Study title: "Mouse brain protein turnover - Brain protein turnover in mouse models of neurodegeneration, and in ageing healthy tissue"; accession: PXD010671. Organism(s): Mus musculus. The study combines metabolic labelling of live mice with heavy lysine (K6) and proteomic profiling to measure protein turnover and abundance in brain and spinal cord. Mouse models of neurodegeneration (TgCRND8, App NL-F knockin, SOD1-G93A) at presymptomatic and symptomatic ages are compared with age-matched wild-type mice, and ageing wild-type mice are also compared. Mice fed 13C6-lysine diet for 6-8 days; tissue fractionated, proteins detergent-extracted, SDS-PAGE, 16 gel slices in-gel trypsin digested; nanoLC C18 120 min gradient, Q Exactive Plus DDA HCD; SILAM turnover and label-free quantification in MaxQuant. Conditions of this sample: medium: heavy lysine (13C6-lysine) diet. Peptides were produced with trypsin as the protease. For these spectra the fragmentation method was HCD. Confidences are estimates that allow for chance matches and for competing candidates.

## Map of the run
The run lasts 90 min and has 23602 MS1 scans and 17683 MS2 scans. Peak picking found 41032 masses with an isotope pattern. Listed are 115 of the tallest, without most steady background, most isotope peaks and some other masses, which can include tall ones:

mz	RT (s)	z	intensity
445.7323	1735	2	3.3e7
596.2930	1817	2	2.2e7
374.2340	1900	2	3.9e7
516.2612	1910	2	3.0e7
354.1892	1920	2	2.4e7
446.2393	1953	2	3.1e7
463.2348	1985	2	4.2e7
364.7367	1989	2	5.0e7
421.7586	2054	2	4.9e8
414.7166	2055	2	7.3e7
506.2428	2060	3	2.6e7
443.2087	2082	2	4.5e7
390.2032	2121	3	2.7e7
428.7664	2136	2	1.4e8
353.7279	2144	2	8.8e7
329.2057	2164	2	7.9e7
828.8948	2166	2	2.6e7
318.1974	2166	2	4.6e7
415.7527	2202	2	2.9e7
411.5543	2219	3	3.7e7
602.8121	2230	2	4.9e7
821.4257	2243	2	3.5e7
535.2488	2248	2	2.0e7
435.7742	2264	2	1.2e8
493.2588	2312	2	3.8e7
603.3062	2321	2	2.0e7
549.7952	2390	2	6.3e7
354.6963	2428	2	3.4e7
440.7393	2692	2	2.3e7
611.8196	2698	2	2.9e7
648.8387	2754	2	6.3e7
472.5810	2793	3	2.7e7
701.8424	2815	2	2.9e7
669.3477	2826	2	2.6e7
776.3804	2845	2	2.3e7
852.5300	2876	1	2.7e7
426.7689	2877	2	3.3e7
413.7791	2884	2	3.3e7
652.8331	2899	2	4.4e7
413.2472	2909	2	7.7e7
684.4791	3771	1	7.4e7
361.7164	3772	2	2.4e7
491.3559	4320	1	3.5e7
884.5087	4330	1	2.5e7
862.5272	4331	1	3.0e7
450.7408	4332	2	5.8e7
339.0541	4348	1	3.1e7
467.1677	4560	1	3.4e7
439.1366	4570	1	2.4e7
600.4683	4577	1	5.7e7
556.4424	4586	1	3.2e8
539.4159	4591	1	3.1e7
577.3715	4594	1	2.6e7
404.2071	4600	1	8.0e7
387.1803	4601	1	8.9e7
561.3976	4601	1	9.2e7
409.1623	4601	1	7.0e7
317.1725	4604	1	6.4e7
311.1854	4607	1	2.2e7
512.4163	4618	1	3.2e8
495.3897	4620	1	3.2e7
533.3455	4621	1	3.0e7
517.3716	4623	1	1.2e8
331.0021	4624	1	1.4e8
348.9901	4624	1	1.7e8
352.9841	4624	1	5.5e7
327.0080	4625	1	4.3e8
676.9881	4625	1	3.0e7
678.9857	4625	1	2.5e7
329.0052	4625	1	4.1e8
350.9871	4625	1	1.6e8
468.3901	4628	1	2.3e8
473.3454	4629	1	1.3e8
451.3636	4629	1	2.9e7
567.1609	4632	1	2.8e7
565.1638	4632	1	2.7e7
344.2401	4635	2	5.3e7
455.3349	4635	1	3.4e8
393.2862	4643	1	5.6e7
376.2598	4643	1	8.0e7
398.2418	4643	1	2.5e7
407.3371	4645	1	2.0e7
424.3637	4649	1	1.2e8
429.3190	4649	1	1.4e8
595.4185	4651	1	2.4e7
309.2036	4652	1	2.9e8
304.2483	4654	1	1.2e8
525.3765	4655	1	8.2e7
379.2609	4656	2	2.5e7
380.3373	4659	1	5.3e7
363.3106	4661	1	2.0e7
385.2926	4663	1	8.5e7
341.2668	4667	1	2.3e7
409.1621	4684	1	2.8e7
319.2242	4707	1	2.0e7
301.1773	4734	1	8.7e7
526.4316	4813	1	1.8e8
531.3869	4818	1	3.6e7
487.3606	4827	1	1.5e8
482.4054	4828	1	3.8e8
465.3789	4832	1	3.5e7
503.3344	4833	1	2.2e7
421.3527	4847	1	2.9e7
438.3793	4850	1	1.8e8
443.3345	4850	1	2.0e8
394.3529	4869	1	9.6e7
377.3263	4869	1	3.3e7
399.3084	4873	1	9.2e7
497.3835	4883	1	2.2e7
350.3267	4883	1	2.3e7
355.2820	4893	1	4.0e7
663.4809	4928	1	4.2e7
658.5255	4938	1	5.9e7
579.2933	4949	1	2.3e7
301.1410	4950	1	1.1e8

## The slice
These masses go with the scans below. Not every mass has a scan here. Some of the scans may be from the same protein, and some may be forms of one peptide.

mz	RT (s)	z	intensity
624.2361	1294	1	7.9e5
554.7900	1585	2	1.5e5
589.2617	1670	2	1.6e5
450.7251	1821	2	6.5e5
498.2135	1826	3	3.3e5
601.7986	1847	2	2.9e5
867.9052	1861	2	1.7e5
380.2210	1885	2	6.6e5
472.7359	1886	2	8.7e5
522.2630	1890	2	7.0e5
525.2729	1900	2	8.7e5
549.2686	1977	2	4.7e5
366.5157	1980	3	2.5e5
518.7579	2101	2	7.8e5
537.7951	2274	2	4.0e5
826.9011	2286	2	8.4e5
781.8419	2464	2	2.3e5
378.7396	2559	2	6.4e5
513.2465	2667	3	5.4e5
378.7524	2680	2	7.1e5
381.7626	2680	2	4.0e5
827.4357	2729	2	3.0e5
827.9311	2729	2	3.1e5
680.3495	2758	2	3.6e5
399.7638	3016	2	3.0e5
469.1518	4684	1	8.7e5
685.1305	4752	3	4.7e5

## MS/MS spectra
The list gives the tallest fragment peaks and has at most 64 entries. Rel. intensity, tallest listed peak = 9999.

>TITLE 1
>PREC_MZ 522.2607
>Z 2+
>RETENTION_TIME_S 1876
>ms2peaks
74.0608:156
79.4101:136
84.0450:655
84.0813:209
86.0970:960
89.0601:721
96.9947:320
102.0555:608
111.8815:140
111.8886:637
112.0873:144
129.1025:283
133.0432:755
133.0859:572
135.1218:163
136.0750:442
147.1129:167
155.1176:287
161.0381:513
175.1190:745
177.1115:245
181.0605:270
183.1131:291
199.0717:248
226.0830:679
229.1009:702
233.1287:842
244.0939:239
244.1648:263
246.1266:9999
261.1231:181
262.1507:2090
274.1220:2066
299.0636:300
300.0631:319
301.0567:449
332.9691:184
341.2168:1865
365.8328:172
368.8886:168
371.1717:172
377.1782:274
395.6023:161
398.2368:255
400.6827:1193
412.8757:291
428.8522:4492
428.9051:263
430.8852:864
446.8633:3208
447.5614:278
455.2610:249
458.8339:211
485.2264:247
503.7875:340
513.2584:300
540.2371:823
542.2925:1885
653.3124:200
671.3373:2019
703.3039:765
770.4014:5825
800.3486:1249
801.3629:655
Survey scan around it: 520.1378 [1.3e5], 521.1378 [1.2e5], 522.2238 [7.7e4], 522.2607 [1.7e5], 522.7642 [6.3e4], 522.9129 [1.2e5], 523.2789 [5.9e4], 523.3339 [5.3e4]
What each peak is:
147.1129: y1
244.1648: y2
341.2168: y3
398.2368: y4
455.2610: y5
542.2925: y6
671.3373: y7
770.4014: y8
274.1220: b2
703.3039: b7
800.3486: b8
129.1025: y1-H2O
653.3124: y7-H2O
133.0432: a1
246.1266: a2
513.2584: prec-H2O^2
84.0450: immonium E-H2O
84.0813: immonium K-NH3
86.0970: immonium L/I
102.0555: immonium E
Best match: C[+57.0215]IVESGGPPK
Certainty: near certain
Other contenders: none

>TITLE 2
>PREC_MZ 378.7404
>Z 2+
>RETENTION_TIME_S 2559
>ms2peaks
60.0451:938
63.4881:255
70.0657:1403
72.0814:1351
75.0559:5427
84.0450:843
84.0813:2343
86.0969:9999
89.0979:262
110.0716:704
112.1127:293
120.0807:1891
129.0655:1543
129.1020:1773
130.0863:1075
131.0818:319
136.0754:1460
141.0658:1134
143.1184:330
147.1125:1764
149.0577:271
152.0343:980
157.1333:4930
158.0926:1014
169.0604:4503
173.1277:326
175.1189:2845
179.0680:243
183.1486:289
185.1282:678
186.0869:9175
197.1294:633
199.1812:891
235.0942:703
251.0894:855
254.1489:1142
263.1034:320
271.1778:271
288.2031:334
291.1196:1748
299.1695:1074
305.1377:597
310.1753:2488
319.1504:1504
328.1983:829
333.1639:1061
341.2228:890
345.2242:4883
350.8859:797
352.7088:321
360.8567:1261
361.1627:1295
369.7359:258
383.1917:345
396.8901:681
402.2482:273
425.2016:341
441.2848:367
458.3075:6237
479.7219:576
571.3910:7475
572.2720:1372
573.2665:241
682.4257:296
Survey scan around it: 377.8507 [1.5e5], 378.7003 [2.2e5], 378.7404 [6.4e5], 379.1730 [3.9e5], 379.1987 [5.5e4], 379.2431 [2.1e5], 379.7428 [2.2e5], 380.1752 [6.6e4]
What each peak is:
175.1189: y1
288.2031: y2
345.2242: y3
458.3075: y4
571.3910: y5
186.0869: b2
299.1695: b3
328.1983: y3-NH3
441.2848: y4-NH3
682.4257: y6-NH3
169.0604: b2-NH3
158.0926: a2
271.1778: a3
369.7359: prec-H2O^2
84.0450: immonium Q-NH3
86.0969: immonium L/I
Best match: GQLLGLR
Certainty: near certain
Other contenders: none

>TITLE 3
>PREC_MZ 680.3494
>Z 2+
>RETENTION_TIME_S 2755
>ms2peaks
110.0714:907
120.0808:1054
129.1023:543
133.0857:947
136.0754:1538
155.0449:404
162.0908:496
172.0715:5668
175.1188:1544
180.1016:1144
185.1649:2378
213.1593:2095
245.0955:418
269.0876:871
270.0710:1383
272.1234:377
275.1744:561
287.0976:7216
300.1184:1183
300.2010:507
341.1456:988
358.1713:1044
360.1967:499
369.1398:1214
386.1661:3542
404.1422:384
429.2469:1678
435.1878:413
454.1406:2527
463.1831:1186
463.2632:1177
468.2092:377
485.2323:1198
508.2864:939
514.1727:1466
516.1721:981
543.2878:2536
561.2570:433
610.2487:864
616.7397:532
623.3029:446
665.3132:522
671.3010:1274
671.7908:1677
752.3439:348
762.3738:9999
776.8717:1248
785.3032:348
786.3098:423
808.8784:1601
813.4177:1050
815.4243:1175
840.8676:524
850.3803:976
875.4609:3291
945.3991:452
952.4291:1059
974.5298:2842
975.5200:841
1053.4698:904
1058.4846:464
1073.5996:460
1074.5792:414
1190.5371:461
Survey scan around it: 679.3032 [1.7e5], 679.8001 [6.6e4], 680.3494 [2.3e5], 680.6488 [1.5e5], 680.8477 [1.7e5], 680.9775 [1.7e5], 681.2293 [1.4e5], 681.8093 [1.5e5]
What each peak is:
300.2010: y2
463.2632: y3
762.3738: y6
875.4609: y7
974.5298: y8
1073.5996: y9
172.0715: b2
287.0976: b3
386.1661: b4
485.2323: b5
155.0449: b2-NH3
269.0876: b3-H2O
270.0710: b3-NH3
369.1398: b4-NH3
468.2092: b5-NH3
1190.5371: b11-NH3
358.1713: a4
185.1649: internal VI-CO
213.1593: internal VI
272.1234: internal GDV
300.1184: internal PSD
463.1831: internal PSDY
610.2487: internal PSDYF
120.0808: immonium F
136.0754: immonium Y
Best match: NGDVVIPSDYFK[+6.0201]
Certainty: near certain
Other contenders: none

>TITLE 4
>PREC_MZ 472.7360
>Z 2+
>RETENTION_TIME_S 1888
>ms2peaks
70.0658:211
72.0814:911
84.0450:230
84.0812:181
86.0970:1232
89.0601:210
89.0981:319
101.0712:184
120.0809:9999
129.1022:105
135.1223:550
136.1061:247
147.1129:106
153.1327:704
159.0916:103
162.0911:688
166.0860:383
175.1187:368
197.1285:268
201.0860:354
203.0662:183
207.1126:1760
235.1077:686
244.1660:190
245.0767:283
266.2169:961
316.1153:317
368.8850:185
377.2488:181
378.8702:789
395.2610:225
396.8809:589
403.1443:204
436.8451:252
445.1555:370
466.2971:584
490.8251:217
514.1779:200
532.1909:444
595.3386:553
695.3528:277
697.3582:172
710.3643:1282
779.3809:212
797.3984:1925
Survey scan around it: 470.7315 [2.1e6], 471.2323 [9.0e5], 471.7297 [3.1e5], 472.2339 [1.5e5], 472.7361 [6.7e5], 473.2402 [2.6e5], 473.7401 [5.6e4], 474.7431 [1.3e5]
What each peak is:
153.1327: y1
266.2169: y2
395.2610: y3
466.2971: y4
595.3386: y5
710.3643: y6
797.3984: y7
235.1077: b2
135.1223: y1-H2O
136.1061: y1-NH3
377.2488: y3-H2O
779.3809: y7-H2O
207.1126: a2
201.0860: internal EA
203.0662: internal SD
245.0767: internal DE
316.1153: internal DEA
403.1443: internal SDEA
445.1555: internal DEAE
84.0450: immonium E-H2O
86.0970: immonium L/I
120.0809: immonium F
Best match: FSDEAELK[+6.0201]
Certainty: near certain
Other contenders: none

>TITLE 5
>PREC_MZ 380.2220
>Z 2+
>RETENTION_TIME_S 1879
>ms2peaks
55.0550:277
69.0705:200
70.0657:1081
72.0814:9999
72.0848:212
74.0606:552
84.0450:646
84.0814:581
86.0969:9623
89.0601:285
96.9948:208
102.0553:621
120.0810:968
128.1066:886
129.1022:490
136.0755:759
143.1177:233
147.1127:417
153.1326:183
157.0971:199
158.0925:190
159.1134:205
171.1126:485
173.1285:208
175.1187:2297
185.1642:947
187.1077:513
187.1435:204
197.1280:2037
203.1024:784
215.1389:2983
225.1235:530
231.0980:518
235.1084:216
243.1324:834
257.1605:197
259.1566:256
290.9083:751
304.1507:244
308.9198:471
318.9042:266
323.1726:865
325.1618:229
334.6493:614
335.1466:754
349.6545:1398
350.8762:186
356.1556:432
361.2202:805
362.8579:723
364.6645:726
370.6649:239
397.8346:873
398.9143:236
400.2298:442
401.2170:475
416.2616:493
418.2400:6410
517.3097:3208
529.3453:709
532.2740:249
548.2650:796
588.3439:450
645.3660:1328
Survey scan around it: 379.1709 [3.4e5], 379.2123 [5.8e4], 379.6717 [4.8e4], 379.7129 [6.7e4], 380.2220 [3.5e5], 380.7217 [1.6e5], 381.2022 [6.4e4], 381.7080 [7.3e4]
What each peak is:
175.1187: y1
361.2202: y3
418.2400: y4
517.3097: y5
259.1566: y5^2
243.1324: b2
158.0925: y1-NH3
257.1605: y2-NH3
400.2298: y4-H2O
401.2170: y4-NH3
225.1235: b2-H2O
102.0553: a1
215.1389: a2
129.1022: internal VG-CO
157.0971: internal VG
159.1134: internal SV-CO
187.1077: internal SV
72.0814: immonium V
84.0450: immonium E-H2O
86.0969: immonium L/I
Best match: ELVGSVR
Certainty: very likely
Other contenders: none

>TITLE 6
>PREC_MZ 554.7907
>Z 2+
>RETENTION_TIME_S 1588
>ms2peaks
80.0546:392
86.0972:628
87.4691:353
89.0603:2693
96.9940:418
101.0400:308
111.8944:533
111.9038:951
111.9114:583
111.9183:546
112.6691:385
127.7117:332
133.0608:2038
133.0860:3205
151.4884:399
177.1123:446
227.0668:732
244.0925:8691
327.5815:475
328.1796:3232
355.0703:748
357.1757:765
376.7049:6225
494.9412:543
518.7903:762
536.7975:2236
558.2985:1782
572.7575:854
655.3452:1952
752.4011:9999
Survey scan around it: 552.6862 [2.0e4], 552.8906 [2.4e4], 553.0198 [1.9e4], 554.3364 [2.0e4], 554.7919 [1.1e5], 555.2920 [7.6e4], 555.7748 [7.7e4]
What each peak is:
558.2985: y5
655.3452: y6
328.1796: y6^2
752.4011: y7
376.7049: y7^2
244.0925: b2
357.1757: b3
227.0668: b2-NH3
86.0972: immonium L/I
Best match: DQLPPPQTGR
Certainty: very likely
Other contenders: none

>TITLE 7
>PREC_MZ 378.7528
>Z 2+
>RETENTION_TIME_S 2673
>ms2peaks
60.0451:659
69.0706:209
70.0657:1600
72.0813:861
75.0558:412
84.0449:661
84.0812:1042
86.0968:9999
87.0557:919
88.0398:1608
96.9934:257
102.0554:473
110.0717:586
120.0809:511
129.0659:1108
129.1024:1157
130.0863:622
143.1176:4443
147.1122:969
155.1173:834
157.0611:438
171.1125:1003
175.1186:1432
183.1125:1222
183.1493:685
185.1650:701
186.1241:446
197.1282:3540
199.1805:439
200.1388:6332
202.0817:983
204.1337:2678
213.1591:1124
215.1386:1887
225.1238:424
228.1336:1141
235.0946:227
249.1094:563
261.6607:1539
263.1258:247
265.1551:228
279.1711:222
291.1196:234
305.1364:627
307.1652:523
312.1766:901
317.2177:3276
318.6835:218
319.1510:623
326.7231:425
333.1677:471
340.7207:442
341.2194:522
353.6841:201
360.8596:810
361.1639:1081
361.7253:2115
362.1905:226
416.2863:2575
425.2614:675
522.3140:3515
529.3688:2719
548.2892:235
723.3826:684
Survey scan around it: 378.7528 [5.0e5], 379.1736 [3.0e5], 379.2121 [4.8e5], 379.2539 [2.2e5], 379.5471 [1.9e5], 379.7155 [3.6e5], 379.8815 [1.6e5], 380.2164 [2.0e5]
What each peak is:
147.1122: y1
204.1337: y2
317.2177: y3
416.2863: y4
529.3688: y5
228.1336: b2
341.2194: b3
129.1024: y1-H2O
130.0863: y1-NH3
186.1241: y2-H2O
87.0557: a1
200.1388: a2
143.1176: internal LG-CO
171.1125: internal LG
185.1650: internal LV-CO
213.1591: internal LV
72.0813: immonium V
84.0812: immonium K-NH3
86.0968: immonium L/I
Best match: NLLVLGK
Certainty: near certain
Other contenders: none

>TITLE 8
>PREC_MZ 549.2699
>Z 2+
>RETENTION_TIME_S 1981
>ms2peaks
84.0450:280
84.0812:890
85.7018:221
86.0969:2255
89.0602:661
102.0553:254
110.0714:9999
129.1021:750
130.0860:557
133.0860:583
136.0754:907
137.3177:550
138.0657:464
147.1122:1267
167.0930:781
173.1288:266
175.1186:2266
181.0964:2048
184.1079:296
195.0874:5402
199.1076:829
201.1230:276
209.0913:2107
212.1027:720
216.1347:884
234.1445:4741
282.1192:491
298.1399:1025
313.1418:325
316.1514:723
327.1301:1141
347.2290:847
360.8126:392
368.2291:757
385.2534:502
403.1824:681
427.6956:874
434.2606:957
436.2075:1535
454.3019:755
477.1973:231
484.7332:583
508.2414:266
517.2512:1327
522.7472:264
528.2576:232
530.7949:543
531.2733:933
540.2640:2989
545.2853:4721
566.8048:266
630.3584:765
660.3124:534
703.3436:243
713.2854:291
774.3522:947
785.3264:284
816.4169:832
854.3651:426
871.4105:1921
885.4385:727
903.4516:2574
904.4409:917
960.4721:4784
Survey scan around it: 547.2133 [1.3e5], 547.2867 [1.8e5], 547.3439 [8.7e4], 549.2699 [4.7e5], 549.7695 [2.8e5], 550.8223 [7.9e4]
What each peak is:
175.1186: y1
385.2534: y3
630.3584: y6
816.4169: y8
903.4516: y9
960.4721: y10
195.0874: b2
282.1192: b3
713.2854: b8
368.2291: y3-NH3
885.4385: y9-H2O
167.0930: a2
540.2640: prec-H2O^2
84.0450: immonium E-H2O
86.0969: immonium L/I
102.0553: immonium E
110.0714: immonium H
Best match: HGSGESSAPLR
Certainty: near certain
Other contenders: none
Likely interfering peptide: EPPNDPC[+57.0215]LR, 2+, precursor 549.25. Ions: y4 545.2853, y5 660.3124, y6 774.3522, y7 871.4105

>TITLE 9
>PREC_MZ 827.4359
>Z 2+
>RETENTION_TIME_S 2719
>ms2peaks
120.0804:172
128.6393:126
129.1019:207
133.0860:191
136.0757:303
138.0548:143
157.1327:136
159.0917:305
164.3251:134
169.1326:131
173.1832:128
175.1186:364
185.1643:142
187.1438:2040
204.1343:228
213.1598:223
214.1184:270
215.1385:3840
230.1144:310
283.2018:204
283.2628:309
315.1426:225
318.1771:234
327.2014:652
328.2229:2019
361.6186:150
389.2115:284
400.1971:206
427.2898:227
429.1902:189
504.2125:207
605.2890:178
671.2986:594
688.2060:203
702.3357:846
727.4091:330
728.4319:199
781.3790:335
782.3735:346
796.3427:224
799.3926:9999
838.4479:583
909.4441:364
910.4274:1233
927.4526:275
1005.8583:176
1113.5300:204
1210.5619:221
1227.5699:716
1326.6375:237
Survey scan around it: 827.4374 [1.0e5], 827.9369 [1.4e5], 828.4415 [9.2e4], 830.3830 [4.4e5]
What each peak is:
204.1343: y2
318.1771: y3
389.2115: y4
605.2890: y6
702.3357: y7
799.3926: y8
400.1971: y8^2
927.4526: y9
1113.5300: y10
1227.5699: y11
1326.6375: y12
215.1385: b2
328.2229: b3
427.2898: b4
727.4091: b6
129.1019: y1-H2O
781.3790: y8-H2O
782.3735: y8-NH3
909.4441: y9-H2O
910.4274: y9-NH3
1210.5619: y11-NH3
838.4479: b7-NH3
187.1438: a2
185.1643: internal IV-CO
213.1598: internal IV
214.1184: internal VN
315.1426: internal WQ
327.2014: internal IVN
429.1902: internal NWQ
159.0917: immonium W
Best match: TIIVNWQPPSEANGK
Certainty: near certain
Other contenders: none

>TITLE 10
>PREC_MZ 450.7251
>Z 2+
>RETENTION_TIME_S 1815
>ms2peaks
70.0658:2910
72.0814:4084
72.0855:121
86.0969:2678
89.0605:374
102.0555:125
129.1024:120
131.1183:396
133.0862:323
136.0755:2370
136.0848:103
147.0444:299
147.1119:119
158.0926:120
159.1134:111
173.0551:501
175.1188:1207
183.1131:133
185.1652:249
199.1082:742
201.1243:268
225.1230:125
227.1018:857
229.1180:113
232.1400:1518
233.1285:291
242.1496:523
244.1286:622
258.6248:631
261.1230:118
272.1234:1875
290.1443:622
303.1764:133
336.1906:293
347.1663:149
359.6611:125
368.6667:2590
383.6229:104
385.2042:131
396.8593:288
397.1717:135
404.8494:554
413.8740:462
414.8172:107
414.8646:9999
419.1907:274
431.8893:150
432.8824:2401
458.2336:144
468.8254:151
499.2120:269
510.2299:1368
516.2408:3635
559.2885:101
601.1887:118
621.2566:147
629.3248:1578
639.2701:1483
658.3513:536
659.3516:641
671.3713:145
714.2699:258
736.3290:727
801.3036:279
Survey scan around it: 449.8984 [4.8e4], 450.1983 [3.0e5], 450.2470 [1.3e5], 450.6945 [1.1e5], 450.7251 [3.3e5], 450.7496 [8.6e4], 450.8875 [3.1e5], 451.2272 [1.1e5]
What each peak is:
175.1188: y1
290.1443: y2
419.1907: y3
516.2408: y4
258.6248: y4^2
629.3248: y5
173.0551: b2
272.1234: b3
385.2042: b4
158.0926: y1-NH3
499.2120: y4-NH3
244.1286: a3
70.0658: immonium P
72.0814: immonium V
86.0969: immonium L/I
102.0555: immonium E
Best match: DGVLPEDR
Certainty: near certain
Other contenders: none
Likely interfering peptide: YPEYDGR, 2+, precursor 450.20. Ions: y2 232.1400, b2 261.1230, y3 347.1663, y4 510.2299, y5 639.2701, y6 736.3290

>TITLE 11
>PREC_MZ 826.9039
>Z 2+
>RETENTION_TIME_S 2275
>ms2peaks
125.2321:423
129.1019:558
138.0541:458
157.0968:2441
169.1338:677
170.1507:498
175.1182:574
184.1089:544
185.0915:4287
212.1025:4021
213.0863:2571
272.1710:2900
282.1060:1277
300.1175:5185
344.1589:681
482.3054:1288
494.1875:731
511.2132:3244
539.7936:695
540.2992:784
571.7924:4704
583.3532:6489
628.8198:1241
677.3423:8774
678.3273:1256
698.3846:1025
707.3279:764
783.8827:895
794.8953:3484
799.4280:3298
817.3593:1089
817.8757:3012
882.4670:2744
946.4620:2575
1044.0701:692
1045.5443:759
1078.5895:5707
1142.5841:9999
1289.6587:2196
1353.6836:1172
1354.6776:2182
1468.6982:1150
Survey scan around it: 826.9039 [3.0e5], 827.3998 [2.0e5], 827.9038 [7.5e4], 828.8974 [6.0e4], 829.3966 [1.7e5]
What each peak is:
175.1182: y1
272.1710: y2
482.3054: y4
583.3532: y5
698.3846: y6
799.4280: y7
946.4620: y8
1142.5841: y10
571.7924: y10^2
628.8198: y11^2
1353.6836: y12
677.3423: y12^2
1468.6982: y13
185.0915: b2
300.1175: b3
511.2132: b5
707.3279: b7
882.4670: y8-CH4SO
1078.5895: y10-CH4SO
539.7936: y10-CH4SO^2
282.1060: b3-H2O
494.1875: b5-NH3
157.0968: a2
794.8953: prec-CH4SO^2
184.1089: internal PN-CO
212.1025: internal PN
213.0863: internal PD
540.2992: y10-CH4SO^2 isotope
Best match: SPDPNPVM[+15.9949]TDTPIPR
Certainty: near certain
Other contenders: none

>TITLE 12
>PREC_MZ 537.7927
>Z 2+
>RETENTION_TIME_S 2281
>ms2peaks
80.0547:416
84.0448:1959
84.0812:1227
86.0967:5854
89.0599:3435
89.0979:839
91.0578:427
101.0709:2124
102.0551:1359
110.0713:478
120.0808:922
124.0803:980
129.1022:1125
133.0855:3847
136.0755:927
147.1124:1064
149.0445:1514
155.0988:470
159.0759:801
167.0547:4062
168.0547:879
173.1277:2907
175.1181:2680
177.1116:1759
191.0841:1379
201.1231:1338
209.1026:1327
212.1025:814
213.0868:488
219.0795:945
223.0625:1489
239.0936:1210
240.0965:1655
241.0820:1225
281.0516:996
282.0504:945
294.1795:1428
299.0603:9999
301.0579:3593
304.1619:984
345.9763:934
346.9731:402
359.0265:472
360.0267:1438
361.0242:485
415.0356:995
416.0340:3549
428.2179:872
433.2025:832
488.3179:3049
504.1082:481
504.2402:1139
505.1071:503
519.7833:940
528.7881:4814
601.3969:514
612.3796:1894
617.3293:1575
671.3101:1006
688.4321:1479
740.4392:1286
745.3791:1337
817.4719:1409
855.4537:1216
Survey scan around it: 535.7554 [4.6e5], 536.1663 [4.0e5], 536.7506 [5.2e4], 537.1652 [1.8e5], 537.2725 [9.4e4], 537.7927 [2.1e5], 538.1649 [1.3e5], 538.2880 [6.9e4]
What each peak is:
175.1181: y1
488.3179: y4
601.3969: y5
688.4321: y6
817.4719: y7
240.0965: b2-H2O
241.0820: b2-NH3
101.0709: a1
528.7881: prec-H2O^2
84.0448: immonium E-H2O
86.0967: immonium L/I
102.0551: immonium E
Best match: QEESISIIR
Certainty: near certain
Other contenders: none

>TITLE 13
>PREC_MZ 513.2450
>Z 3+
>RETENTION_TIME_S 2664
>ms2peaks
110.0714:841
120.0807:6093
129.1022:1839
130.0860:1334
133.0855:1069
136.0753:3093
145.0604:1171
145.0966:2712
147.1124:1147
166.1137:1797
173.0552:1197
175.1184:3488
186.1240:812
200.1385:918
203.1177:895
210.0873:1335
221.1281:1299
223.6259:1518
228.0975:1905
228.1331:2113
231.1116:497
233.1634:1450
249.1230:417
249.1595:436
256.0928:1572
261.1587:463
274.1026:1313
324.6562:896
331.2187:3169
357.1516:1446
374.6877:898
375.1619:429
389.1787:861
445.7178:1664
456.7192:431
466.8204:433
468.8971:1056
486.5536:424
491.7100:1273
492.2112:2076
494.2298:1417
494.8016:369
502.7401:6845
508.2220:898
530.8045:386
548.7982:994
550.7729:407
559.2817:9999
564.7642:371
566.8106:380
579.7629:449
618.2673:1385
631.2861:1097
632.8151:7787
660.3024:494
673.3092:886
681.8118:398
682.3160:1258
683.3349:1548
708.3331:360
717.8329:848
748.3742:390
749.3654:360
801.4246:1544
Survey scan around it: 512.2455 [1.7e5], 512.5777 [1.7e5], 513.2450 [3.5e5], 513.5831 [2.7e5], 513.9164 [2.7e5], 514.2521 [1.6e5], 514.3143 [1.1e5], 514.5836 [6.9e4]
What each peak is:
175.1184: y1
331.2187: y2
166.1137: y2^2
223.6259: y3^2
324.6562: y5^2
389.1787: y6^2
445.7178: y7^2
502.7401: y8^2
559.2817: y9^2
632.8151: y10^2
683.3349: y11^2
173.0552: b2
274.1026: b3
494.2298: y8-NH3^2
550.7729: y9-NH3^2
256.0928: b3-H2O
673.3092: b12-H2O^2
145.0604: a2
200.1385: internal LN-CO
221.1281: internal TF-CO
228.1331: internal LN
231.1116: internal TF-H2O
233.1634: internal FL-CO
249.1230: internal TF
261.1587: internal FL
120.0807: immonium F
Best match: DGTFLNLESDDRR
Certainty: near certain
Other contenders: none

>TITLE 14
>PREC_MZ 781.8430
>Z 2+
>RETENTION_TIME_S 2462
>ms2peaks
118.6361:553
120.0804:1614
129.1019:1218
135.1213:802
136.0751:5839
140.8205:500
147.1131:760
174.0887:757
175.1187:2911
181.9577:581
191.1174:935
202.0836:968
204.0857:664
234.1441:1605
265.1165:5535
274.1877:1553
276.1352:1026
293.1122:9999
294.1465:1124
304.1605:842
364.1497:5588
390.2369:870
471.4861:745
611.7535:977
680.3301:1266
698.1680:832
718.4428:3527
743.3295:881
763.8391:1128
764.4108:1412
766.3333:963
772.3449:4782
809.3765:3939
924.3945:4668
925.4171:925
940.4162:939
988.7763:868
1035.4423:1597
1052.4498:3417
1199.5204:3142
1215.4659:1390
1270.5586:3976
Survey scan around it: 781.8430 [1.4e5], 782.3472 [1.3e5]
What each peak is:
175.1187: y1
304.1605: y2
680.3301: y5
809.3765: y6
924.3945: y7
1052.4498: y8
1199.5204: y9
1270.5586: y10
293.1122: b2
364.1497: b3
1035.4423: y8-NH3
265.1165: a2
276.1352: internal FQ
120.0804: immonium F
136.0751: immonium Y
Best match: YEAFQDETFQER
Certainty: near certain
Other contenders: none

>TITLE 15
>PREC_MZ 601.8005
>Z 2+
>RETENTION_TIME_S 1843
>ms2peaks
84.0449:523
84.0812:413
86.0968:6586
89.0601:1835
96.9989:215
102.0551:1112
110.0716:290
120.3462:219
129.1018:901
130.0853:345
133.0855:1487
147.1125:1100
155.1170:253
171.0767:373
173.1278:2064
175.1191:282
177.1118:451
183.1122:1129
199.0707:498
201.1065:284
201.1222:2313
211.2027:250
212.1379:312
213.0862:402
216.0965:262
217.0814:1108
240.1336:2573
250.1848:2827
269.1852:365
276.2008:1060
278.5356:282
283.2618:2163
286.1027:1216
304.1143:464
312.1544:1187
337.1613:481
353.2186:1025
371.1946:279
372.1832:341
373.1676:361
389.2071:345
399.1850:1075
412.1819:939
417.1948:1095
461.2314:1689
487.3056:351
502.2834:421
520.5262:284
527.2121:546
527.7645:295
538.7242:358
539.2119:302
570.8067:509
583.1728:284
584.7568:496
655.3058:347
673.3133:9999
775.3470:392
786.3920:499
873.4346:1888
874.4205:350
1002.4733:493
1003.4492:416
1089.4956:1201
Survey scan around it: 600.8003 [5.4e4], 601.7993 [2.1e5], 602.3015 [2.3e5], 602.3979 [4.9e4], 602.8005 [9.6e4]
What each peak is:
147.1125: y1
461.2314: y4
673.3133: y6
337.1613: y6^2
786.3920: y7
873.4346: y8
1002.4733: y9
1089.4956: y10
201.1222: b2
417.1948: b4
129.1018: y1-H2O
130.0853: y1-NH3
372.1832: y3-H2O
373.1676: y3-NH3
655.3058: y6-H2O
183.1122: b2-H2O
312.1544: b3-H2O
399.1850: b4-H2O
173.1278: a2
199.0707: internal SE-H2O
213.0862: internal PD
217.0814: internal SE
286.1027: internal SES-H2O
304.1143: internal SES
412.1819: internal PDAQ
84.0449: immonium E-H2O
84.0812: immonium K-NH3
86.0968: immonium L/I
102.0551: immonium E
Best match: LSESLPDAQDK
Certainty: near certain
Other contenders: none

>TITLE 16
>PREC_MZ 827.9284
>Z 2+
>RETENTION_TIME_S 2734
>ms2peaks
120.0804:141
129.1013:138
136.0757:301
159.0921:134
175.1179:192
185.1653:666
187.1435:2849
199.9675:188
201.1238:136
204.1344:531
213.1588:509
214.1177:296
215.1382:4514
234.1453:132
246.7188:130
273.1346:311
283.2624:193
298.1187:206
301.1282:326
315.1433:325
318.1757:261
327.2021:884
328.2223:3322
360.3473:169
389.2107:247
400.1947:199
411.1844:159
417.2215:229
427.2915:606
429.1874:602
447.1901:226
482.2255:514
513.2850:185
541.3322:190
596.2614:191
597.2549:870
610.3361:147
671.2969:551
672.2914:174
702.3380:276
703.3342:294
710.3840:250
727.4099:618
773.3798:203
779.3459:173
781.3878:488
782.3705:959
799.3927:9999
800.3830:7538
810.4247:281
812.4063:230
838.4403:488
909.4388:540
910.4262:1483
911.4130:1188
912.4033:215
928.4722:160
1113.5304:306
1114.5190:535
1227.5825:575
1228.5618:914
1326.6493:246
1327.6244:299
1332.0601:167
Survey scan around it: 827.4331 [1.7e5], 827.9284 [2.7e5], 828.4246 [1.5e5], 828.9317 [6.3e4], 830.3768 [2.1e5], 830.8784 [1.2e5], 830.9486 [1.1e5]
What each peak is:
204.1344: y2
318.1757: y3
389.2107: y4
702.3380: y7
799.3927: y8
400.1947: y8^2
1113.5304: y10
1227.5825: y11
1326.6493: y12
215.1382: b2
328.2223: b3
427.2915: b4
541.3322: b5
727.4099: b6
129.1013: y1-H2O
781.3878: y8-H2O
782.3705: y8-NH3
909.4388: y9-H2O
910.4262: y9-NH3
710.3840: b6-NH3
838.4403: b7-NH3
187.1435: a2
185.1653: internal IV-CO
213.1588: internal IV
214.1177: internal VN
273.1346: internal NW-CO
301.1282: internal NW
315.1433: internal WQ
327.2021: internal IVN
411.1844: internal PPSE
429.1874: internal NWQ
482.2255: internal PPSEA
596.2614: internal PPSEAN
159.0921: immonium W
Best match: TIIVNWQPPSEANGK as its M+1 isotope
Certainty: likely
Other contenders: TIIVNWQ[+0.9840]PPSEANGK [long shot]

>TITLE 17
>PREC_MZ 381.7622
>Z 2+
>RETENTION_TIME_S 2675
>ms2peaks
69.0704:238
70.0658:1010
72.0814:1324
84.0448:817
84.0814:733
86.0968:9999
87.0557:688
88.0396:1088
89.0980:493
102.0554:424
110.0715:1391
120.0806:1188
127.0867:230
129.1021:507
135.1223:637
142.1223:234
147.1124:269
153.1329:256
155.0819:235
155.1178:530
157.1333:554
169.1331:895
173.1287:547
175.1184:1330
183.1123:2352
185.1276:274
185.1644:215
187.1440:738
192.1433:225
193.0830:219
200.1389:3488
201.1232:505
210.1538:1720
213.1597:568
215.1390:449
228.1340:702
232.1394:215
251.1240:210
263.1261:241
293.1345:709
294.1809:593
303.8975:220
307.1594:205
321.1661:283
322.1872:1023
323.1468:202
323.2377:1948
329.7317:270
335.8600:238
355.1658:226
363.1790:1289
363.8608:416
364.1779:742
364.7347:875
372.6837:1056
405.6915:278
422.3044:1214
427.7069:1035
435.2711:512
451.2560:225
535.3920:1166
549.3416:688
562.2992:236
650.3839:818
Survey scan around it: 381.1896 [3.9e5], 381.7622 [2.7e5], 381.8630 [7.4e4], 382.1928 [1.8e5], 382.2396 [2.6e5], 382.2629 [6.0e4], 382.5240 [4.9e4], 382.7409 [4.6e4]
Compared with scan 7, this peptide measures about 6.02 Da heavier. Recurring here: scan 7's b2. Moved by the same mass: that scan's y1 to 153.1329, y2 to 210.1538, y3 to 323.2377, y4 to 422.3044, y5 to 535.3920.
What each peak is:
153.1329: y1
210.1538: y2
323.2377: y3
422.3044: y4
535.3920: y5
228.1340: b2
135.1223: y1-H2O
192.1433: y2-H2O
87.0557: a1
200.1389: a2
185.1644: internal LV-CO
213.1597: internal LV
72.0814: immonium V
86.0968: immonium L/I
Best match: NLLVLGK[+6.0201]
Certainty: near certain
Other contenders: none

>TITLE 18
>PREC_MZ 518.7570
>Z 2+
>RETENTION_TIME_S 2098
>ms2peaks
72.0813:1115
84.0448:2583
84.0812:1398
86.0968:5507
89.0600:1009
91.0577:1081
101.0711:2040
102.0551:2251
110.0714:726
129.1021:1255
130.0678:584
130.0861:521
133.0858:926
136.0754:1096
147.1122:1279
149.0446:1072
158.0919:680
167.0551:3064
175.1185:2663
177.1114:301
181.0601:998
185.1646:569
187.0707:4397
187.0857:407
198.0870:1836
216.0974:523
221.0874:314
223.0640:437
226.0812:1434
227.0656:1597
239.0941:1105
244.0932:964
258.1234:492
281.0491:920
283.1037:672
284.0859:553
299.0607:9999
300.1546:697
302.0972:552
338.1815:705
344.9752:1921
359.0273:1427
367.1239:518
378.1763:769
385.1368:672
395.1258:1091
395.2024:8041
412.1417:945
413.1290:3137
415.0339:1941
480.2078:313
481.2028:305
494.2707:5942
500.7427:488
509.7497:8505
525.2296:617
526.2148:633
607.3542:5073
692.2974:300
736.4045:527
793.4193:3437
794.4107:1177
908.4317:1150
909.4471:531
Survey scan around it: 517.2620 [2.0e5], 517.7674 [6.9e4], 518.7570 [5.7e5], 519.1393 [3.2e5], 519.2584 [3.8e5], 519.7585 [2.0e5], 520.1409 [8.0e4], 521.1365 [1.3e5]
What each peak is:
175.1185: y1
338.1815: y2
395.2024: y3
494.2707: y4
607.3542: y5
793.4193: y7
244.0932: b2
158.0919: y1-NH3
378.1763: y3-NH3
226.0812: b2-H2O
227.0656: b2-NH3
283.1037: b3-H2O
284.0859: b3-NH3
412.1417: b4-H2O
413.1290: b4-NH3
525.2296: b5-H2O
526.2148: b5-NH3
101.0711: a1
216.0974: a2
509.7497: prec-H2O^2
187.0707: internal GE
300.1546: internal GEL
302.0972: internal DGE
72.0813: immonium V
84.0448: immonium E-H2O
86.0968: immonium L/I
102.0551: immonium E
136.0754: immonium Y
Best match: QDGELVGYR
Certainty: near certain
Other contenders: none

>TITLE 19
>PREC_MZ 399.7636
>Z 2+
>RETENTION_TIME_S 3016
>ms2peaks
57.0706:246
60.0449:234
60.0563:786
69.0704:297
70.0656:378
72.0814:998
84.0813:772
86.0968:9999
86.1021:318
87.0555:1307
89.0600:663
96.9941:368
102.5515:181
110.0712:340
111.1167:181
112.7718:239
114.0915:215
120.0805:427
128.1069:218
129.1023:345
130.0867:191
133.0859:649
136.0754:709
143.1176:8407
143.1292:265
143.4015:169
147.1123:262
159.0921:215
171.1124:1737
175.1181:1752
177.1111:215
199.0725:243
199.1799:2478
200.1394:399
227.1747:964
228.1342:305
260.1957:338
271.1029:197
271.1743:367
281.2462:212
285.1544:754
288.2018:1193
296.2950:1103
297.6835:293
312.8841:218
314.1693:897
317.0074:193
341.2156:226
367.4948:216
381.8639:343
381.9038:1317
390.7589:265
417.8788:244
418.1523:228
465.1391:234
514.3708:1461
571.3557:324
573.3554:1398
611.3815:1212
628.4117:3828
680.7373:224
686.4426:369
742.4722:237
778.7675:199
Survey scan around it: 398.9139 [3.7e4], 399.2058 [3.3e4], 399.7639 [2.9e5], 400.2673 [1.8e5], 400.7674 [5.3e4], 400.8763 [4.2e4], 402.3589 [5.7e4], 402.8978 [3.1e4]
What each peak is: none made
Best match: no confident match

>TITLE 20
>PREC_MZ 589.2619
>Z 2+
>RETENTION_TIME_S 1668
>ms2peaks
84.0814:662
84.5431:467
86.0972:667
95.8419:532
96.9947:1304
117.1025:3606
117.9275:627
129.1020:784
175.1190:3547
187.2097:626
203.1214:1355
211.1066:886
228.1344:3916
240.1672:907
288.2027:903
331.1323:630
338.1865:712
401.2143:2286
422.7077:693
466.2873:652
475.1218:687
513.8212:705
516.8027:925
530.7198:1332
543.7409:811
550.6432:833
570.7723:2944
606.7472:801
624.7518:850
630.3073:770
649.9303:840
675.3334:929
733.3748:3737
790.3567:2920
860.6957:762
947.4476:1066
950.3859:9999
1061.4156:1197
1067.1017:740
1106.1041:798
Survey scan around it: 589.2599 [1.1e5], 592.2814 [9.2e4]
What each peak is:
175.1190: y1
288.2027: y2
675.3334: y5
790.3567: y6
950.3859: y7
228.1344: b2
1061.4156: y8-NH3
530.7198: y8-H2O^2
211.1066: b2-NH3
86.0972: immonium L/I
Best match: VQC[+57.0215]DEEELR
Certainty: near certain
Other contenders: none

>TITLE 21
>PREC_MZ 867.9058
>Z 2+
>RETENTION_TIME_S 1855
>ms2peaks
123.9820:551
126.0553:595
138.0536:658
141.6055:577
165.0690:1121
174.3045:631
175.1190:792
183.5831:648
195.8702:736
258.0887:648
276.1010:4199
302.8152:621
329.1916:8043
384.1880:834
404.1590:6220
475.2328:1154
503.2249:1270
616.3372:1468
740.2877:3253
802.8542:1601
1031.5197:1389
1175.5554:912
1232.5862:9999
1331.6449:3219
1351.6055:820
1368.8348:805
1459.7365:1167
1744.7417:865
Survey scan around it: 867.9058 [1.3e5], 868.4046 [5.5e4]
What each peak is:
175.1190: y1
329.1916: y3
616.3372: y6
1031.5197: y10
1175.5554: y12
1232.5862: y13
1331.6449: y14
1459.7365: y15
276.1010: b2
404.1590: b3
503.2249: b4
258.0887: b2-H2O
475.2328: a4
Best match: M[+15.9949]QQVGGSGQTESSLPGR
Certainty: near certain
Other contenders: none

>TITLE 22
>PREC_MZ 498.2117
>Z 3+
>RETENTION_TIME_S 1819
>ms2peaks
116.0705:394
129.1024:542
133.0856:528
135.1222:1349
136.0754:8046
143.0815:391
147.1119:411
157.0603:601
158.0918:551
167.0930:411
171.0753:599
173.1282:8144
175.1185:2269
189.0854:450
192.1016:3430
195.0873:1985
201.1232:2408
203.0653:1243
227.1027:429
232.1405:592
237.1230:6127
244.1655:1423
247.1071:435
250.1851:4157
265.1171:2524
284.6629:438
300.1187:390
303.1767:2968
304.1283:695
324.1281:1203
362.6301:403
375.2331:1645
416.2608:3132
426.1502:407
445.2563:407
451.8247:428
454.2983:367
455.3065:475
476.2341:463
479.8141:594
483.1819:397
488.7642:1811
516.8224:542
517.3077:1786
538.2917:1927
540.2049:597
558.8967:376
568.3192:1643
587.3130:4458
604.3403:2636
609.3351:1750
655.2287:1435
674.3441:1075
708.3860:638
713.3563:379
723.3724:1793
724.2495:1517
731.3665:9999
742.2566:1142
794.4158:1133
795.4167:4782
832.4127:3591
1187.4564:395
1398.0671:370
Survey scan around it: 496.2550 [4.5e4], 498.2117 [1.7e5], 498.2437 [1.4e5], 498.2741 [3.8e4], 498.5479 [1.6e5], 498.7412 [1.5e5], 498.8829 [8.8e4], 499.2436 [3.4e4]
What each peak is:
175.1185: y1
232.1405: y2
303.1767: y3
416.2608: y4
517.3077: y5
604.3403: y6
195.0873: b2
324.1281: b3
540.2049: b5
655.2287: b6
742.2566: b7
158.0918: y1-NH3
587.3130: y6-NH3
724.2495: b7-H2O
362.6301: b7-H2O^2
167.0930: a2
483.1819: internal HESE
Best match: GHESEDSM[+15.9949]STLAGR
Certainty: very likely
Other contenders: none

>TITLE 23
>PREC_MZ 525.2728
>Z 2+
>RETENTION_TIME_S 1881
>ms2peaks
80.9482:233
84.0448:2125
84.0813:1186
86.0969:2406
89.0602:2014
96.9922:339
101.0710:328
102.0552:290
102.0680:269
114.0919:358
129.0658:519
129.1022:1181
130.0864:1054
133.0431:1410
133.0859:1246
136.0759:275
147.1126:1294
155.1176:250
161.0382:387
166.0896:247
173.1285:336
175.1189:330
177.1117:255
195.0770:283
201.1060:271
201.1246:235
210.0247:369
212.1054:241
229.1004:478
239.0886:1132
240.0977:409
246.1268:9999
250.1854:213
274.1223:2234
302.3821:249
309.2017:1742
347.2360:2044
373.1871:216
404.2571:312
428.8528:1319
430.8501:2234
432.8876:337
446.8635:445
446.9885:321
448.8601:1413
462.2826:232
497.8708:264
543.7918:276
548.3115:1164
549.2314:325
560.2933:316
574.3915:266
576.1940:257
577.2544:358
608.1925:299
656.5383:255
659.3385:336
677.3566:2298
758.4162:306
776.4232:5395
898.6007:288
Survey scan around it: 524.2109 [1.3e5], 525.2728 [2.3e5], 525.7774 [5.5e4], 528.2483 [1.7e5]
Relative to scan 1, the neutral mass is about 6.02 Da heavier. The peaks in common include scan 1's b2. Moved by the same mass: that scan's y2 to 250.1854, y3 to 347.2360, y4 to 404.2571, y6 to 548.3115, y7 to 677.3566.
What each peak is:
250.1854: y2
347.2360: y3
404.2571: y4
548.3115: y6
677.3566: y7
776.4232: y8
274.1223: b2
373.1871: b3
659.3385: y7-H2O
758.4162: y8-H2O
133.0431: a1
246.1268: a2
84.0448: immonium E-H2O
86.0969: immonium L/I
102.0552: immonium E
Best match: C[+57.0215]IVESGGPPK[+6.0201]
Certainty: near certain
Other contenders: none

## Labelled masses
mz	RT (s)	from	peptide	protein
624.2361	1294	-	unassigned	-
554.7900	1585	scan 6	DQLPPPQTGR	Mertk
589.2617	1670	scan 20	VQC[+57.0215]DEEELR	Dennd5a
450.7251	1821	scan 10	DGVLPEDR	Mertk
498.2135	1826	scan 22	GHESEDSM[+15.9949]STLAGR	Neo1
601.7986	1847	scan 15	LSESLPDAQDK	Mertk
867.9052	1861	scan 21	M[+15.9949]QQVGGSGQTESSLPGR	Mapk8ip3
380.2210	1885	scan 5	ELVGSVR	Tex2
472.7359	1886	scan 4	FSDEAELK[+6.0201]	Neo1
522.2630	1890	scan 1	C[+57.0215]IVESGGPPK	Neo1
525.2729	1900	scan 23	C[+57.0215]IVESGGPPK[+6.0201]	Neo1
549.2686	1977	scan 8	HGSGESSAPLR	Neo1
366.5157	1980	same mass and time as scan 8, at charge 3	HGSGESSAPLR	Neo1
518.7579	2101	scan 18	QDGELVGYR	Mertk
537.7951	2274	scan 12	QEESISIIR	Tmem94
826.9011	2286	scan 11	SPDPNPVM[+15.9949]TDTPIPR	Neo1
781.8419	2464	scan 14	YEAFQDETFQER	Heph
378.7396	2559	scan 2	GQLLGLR	Mapk8ip3 (or a close relative)
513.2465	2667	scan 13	DGTFLNLESDDRR	Neo1
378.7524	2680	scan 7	NLLVLGK	Mertk
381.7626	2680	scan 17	NLLVLGK[+6.0201]	Mertk
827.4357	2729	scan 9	TIIVNWQPPSEANGK	Neo1
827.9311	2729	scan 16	TIIVNWQPPSEANGK as its M+1 isotope (uncertain)	Neo1
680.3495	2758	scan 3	NGDVVIPSDYFK[+6.0201]	Neo1
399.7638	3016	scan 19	unassigned	-
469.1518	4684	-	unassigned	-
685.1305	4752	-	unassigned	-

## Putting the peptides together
- Scans 1, 3, 4, 8, 9, 11, 13, 16, 22 and 23: 8 peptides of Neogenin (Neo1, P97798). These scans cover residues 100-112, 232-249, 388-399, 550-560, 1003-1017, 1209-1223 and 1248-1261 of its 1492 residues.
- Scans 2 and 21: 2 peptides of C-Jun-amino-terminal kinase-interacting protein 3 (Mapk8ip3, Q9ESN9). These scans cover residues 184-200 and 1181-1187 of its 1337 residues. 1 of the peptides could also come from a close relative.
- Scans 6, 7, 10, 15, 17 and 18: 5 peptides of Tyrosine-protein kinase Mer (Mertk, Q60805). These scans cover residues 57-66, 408-416, 580-586, 852-862 and 949-956 of its 994 residues.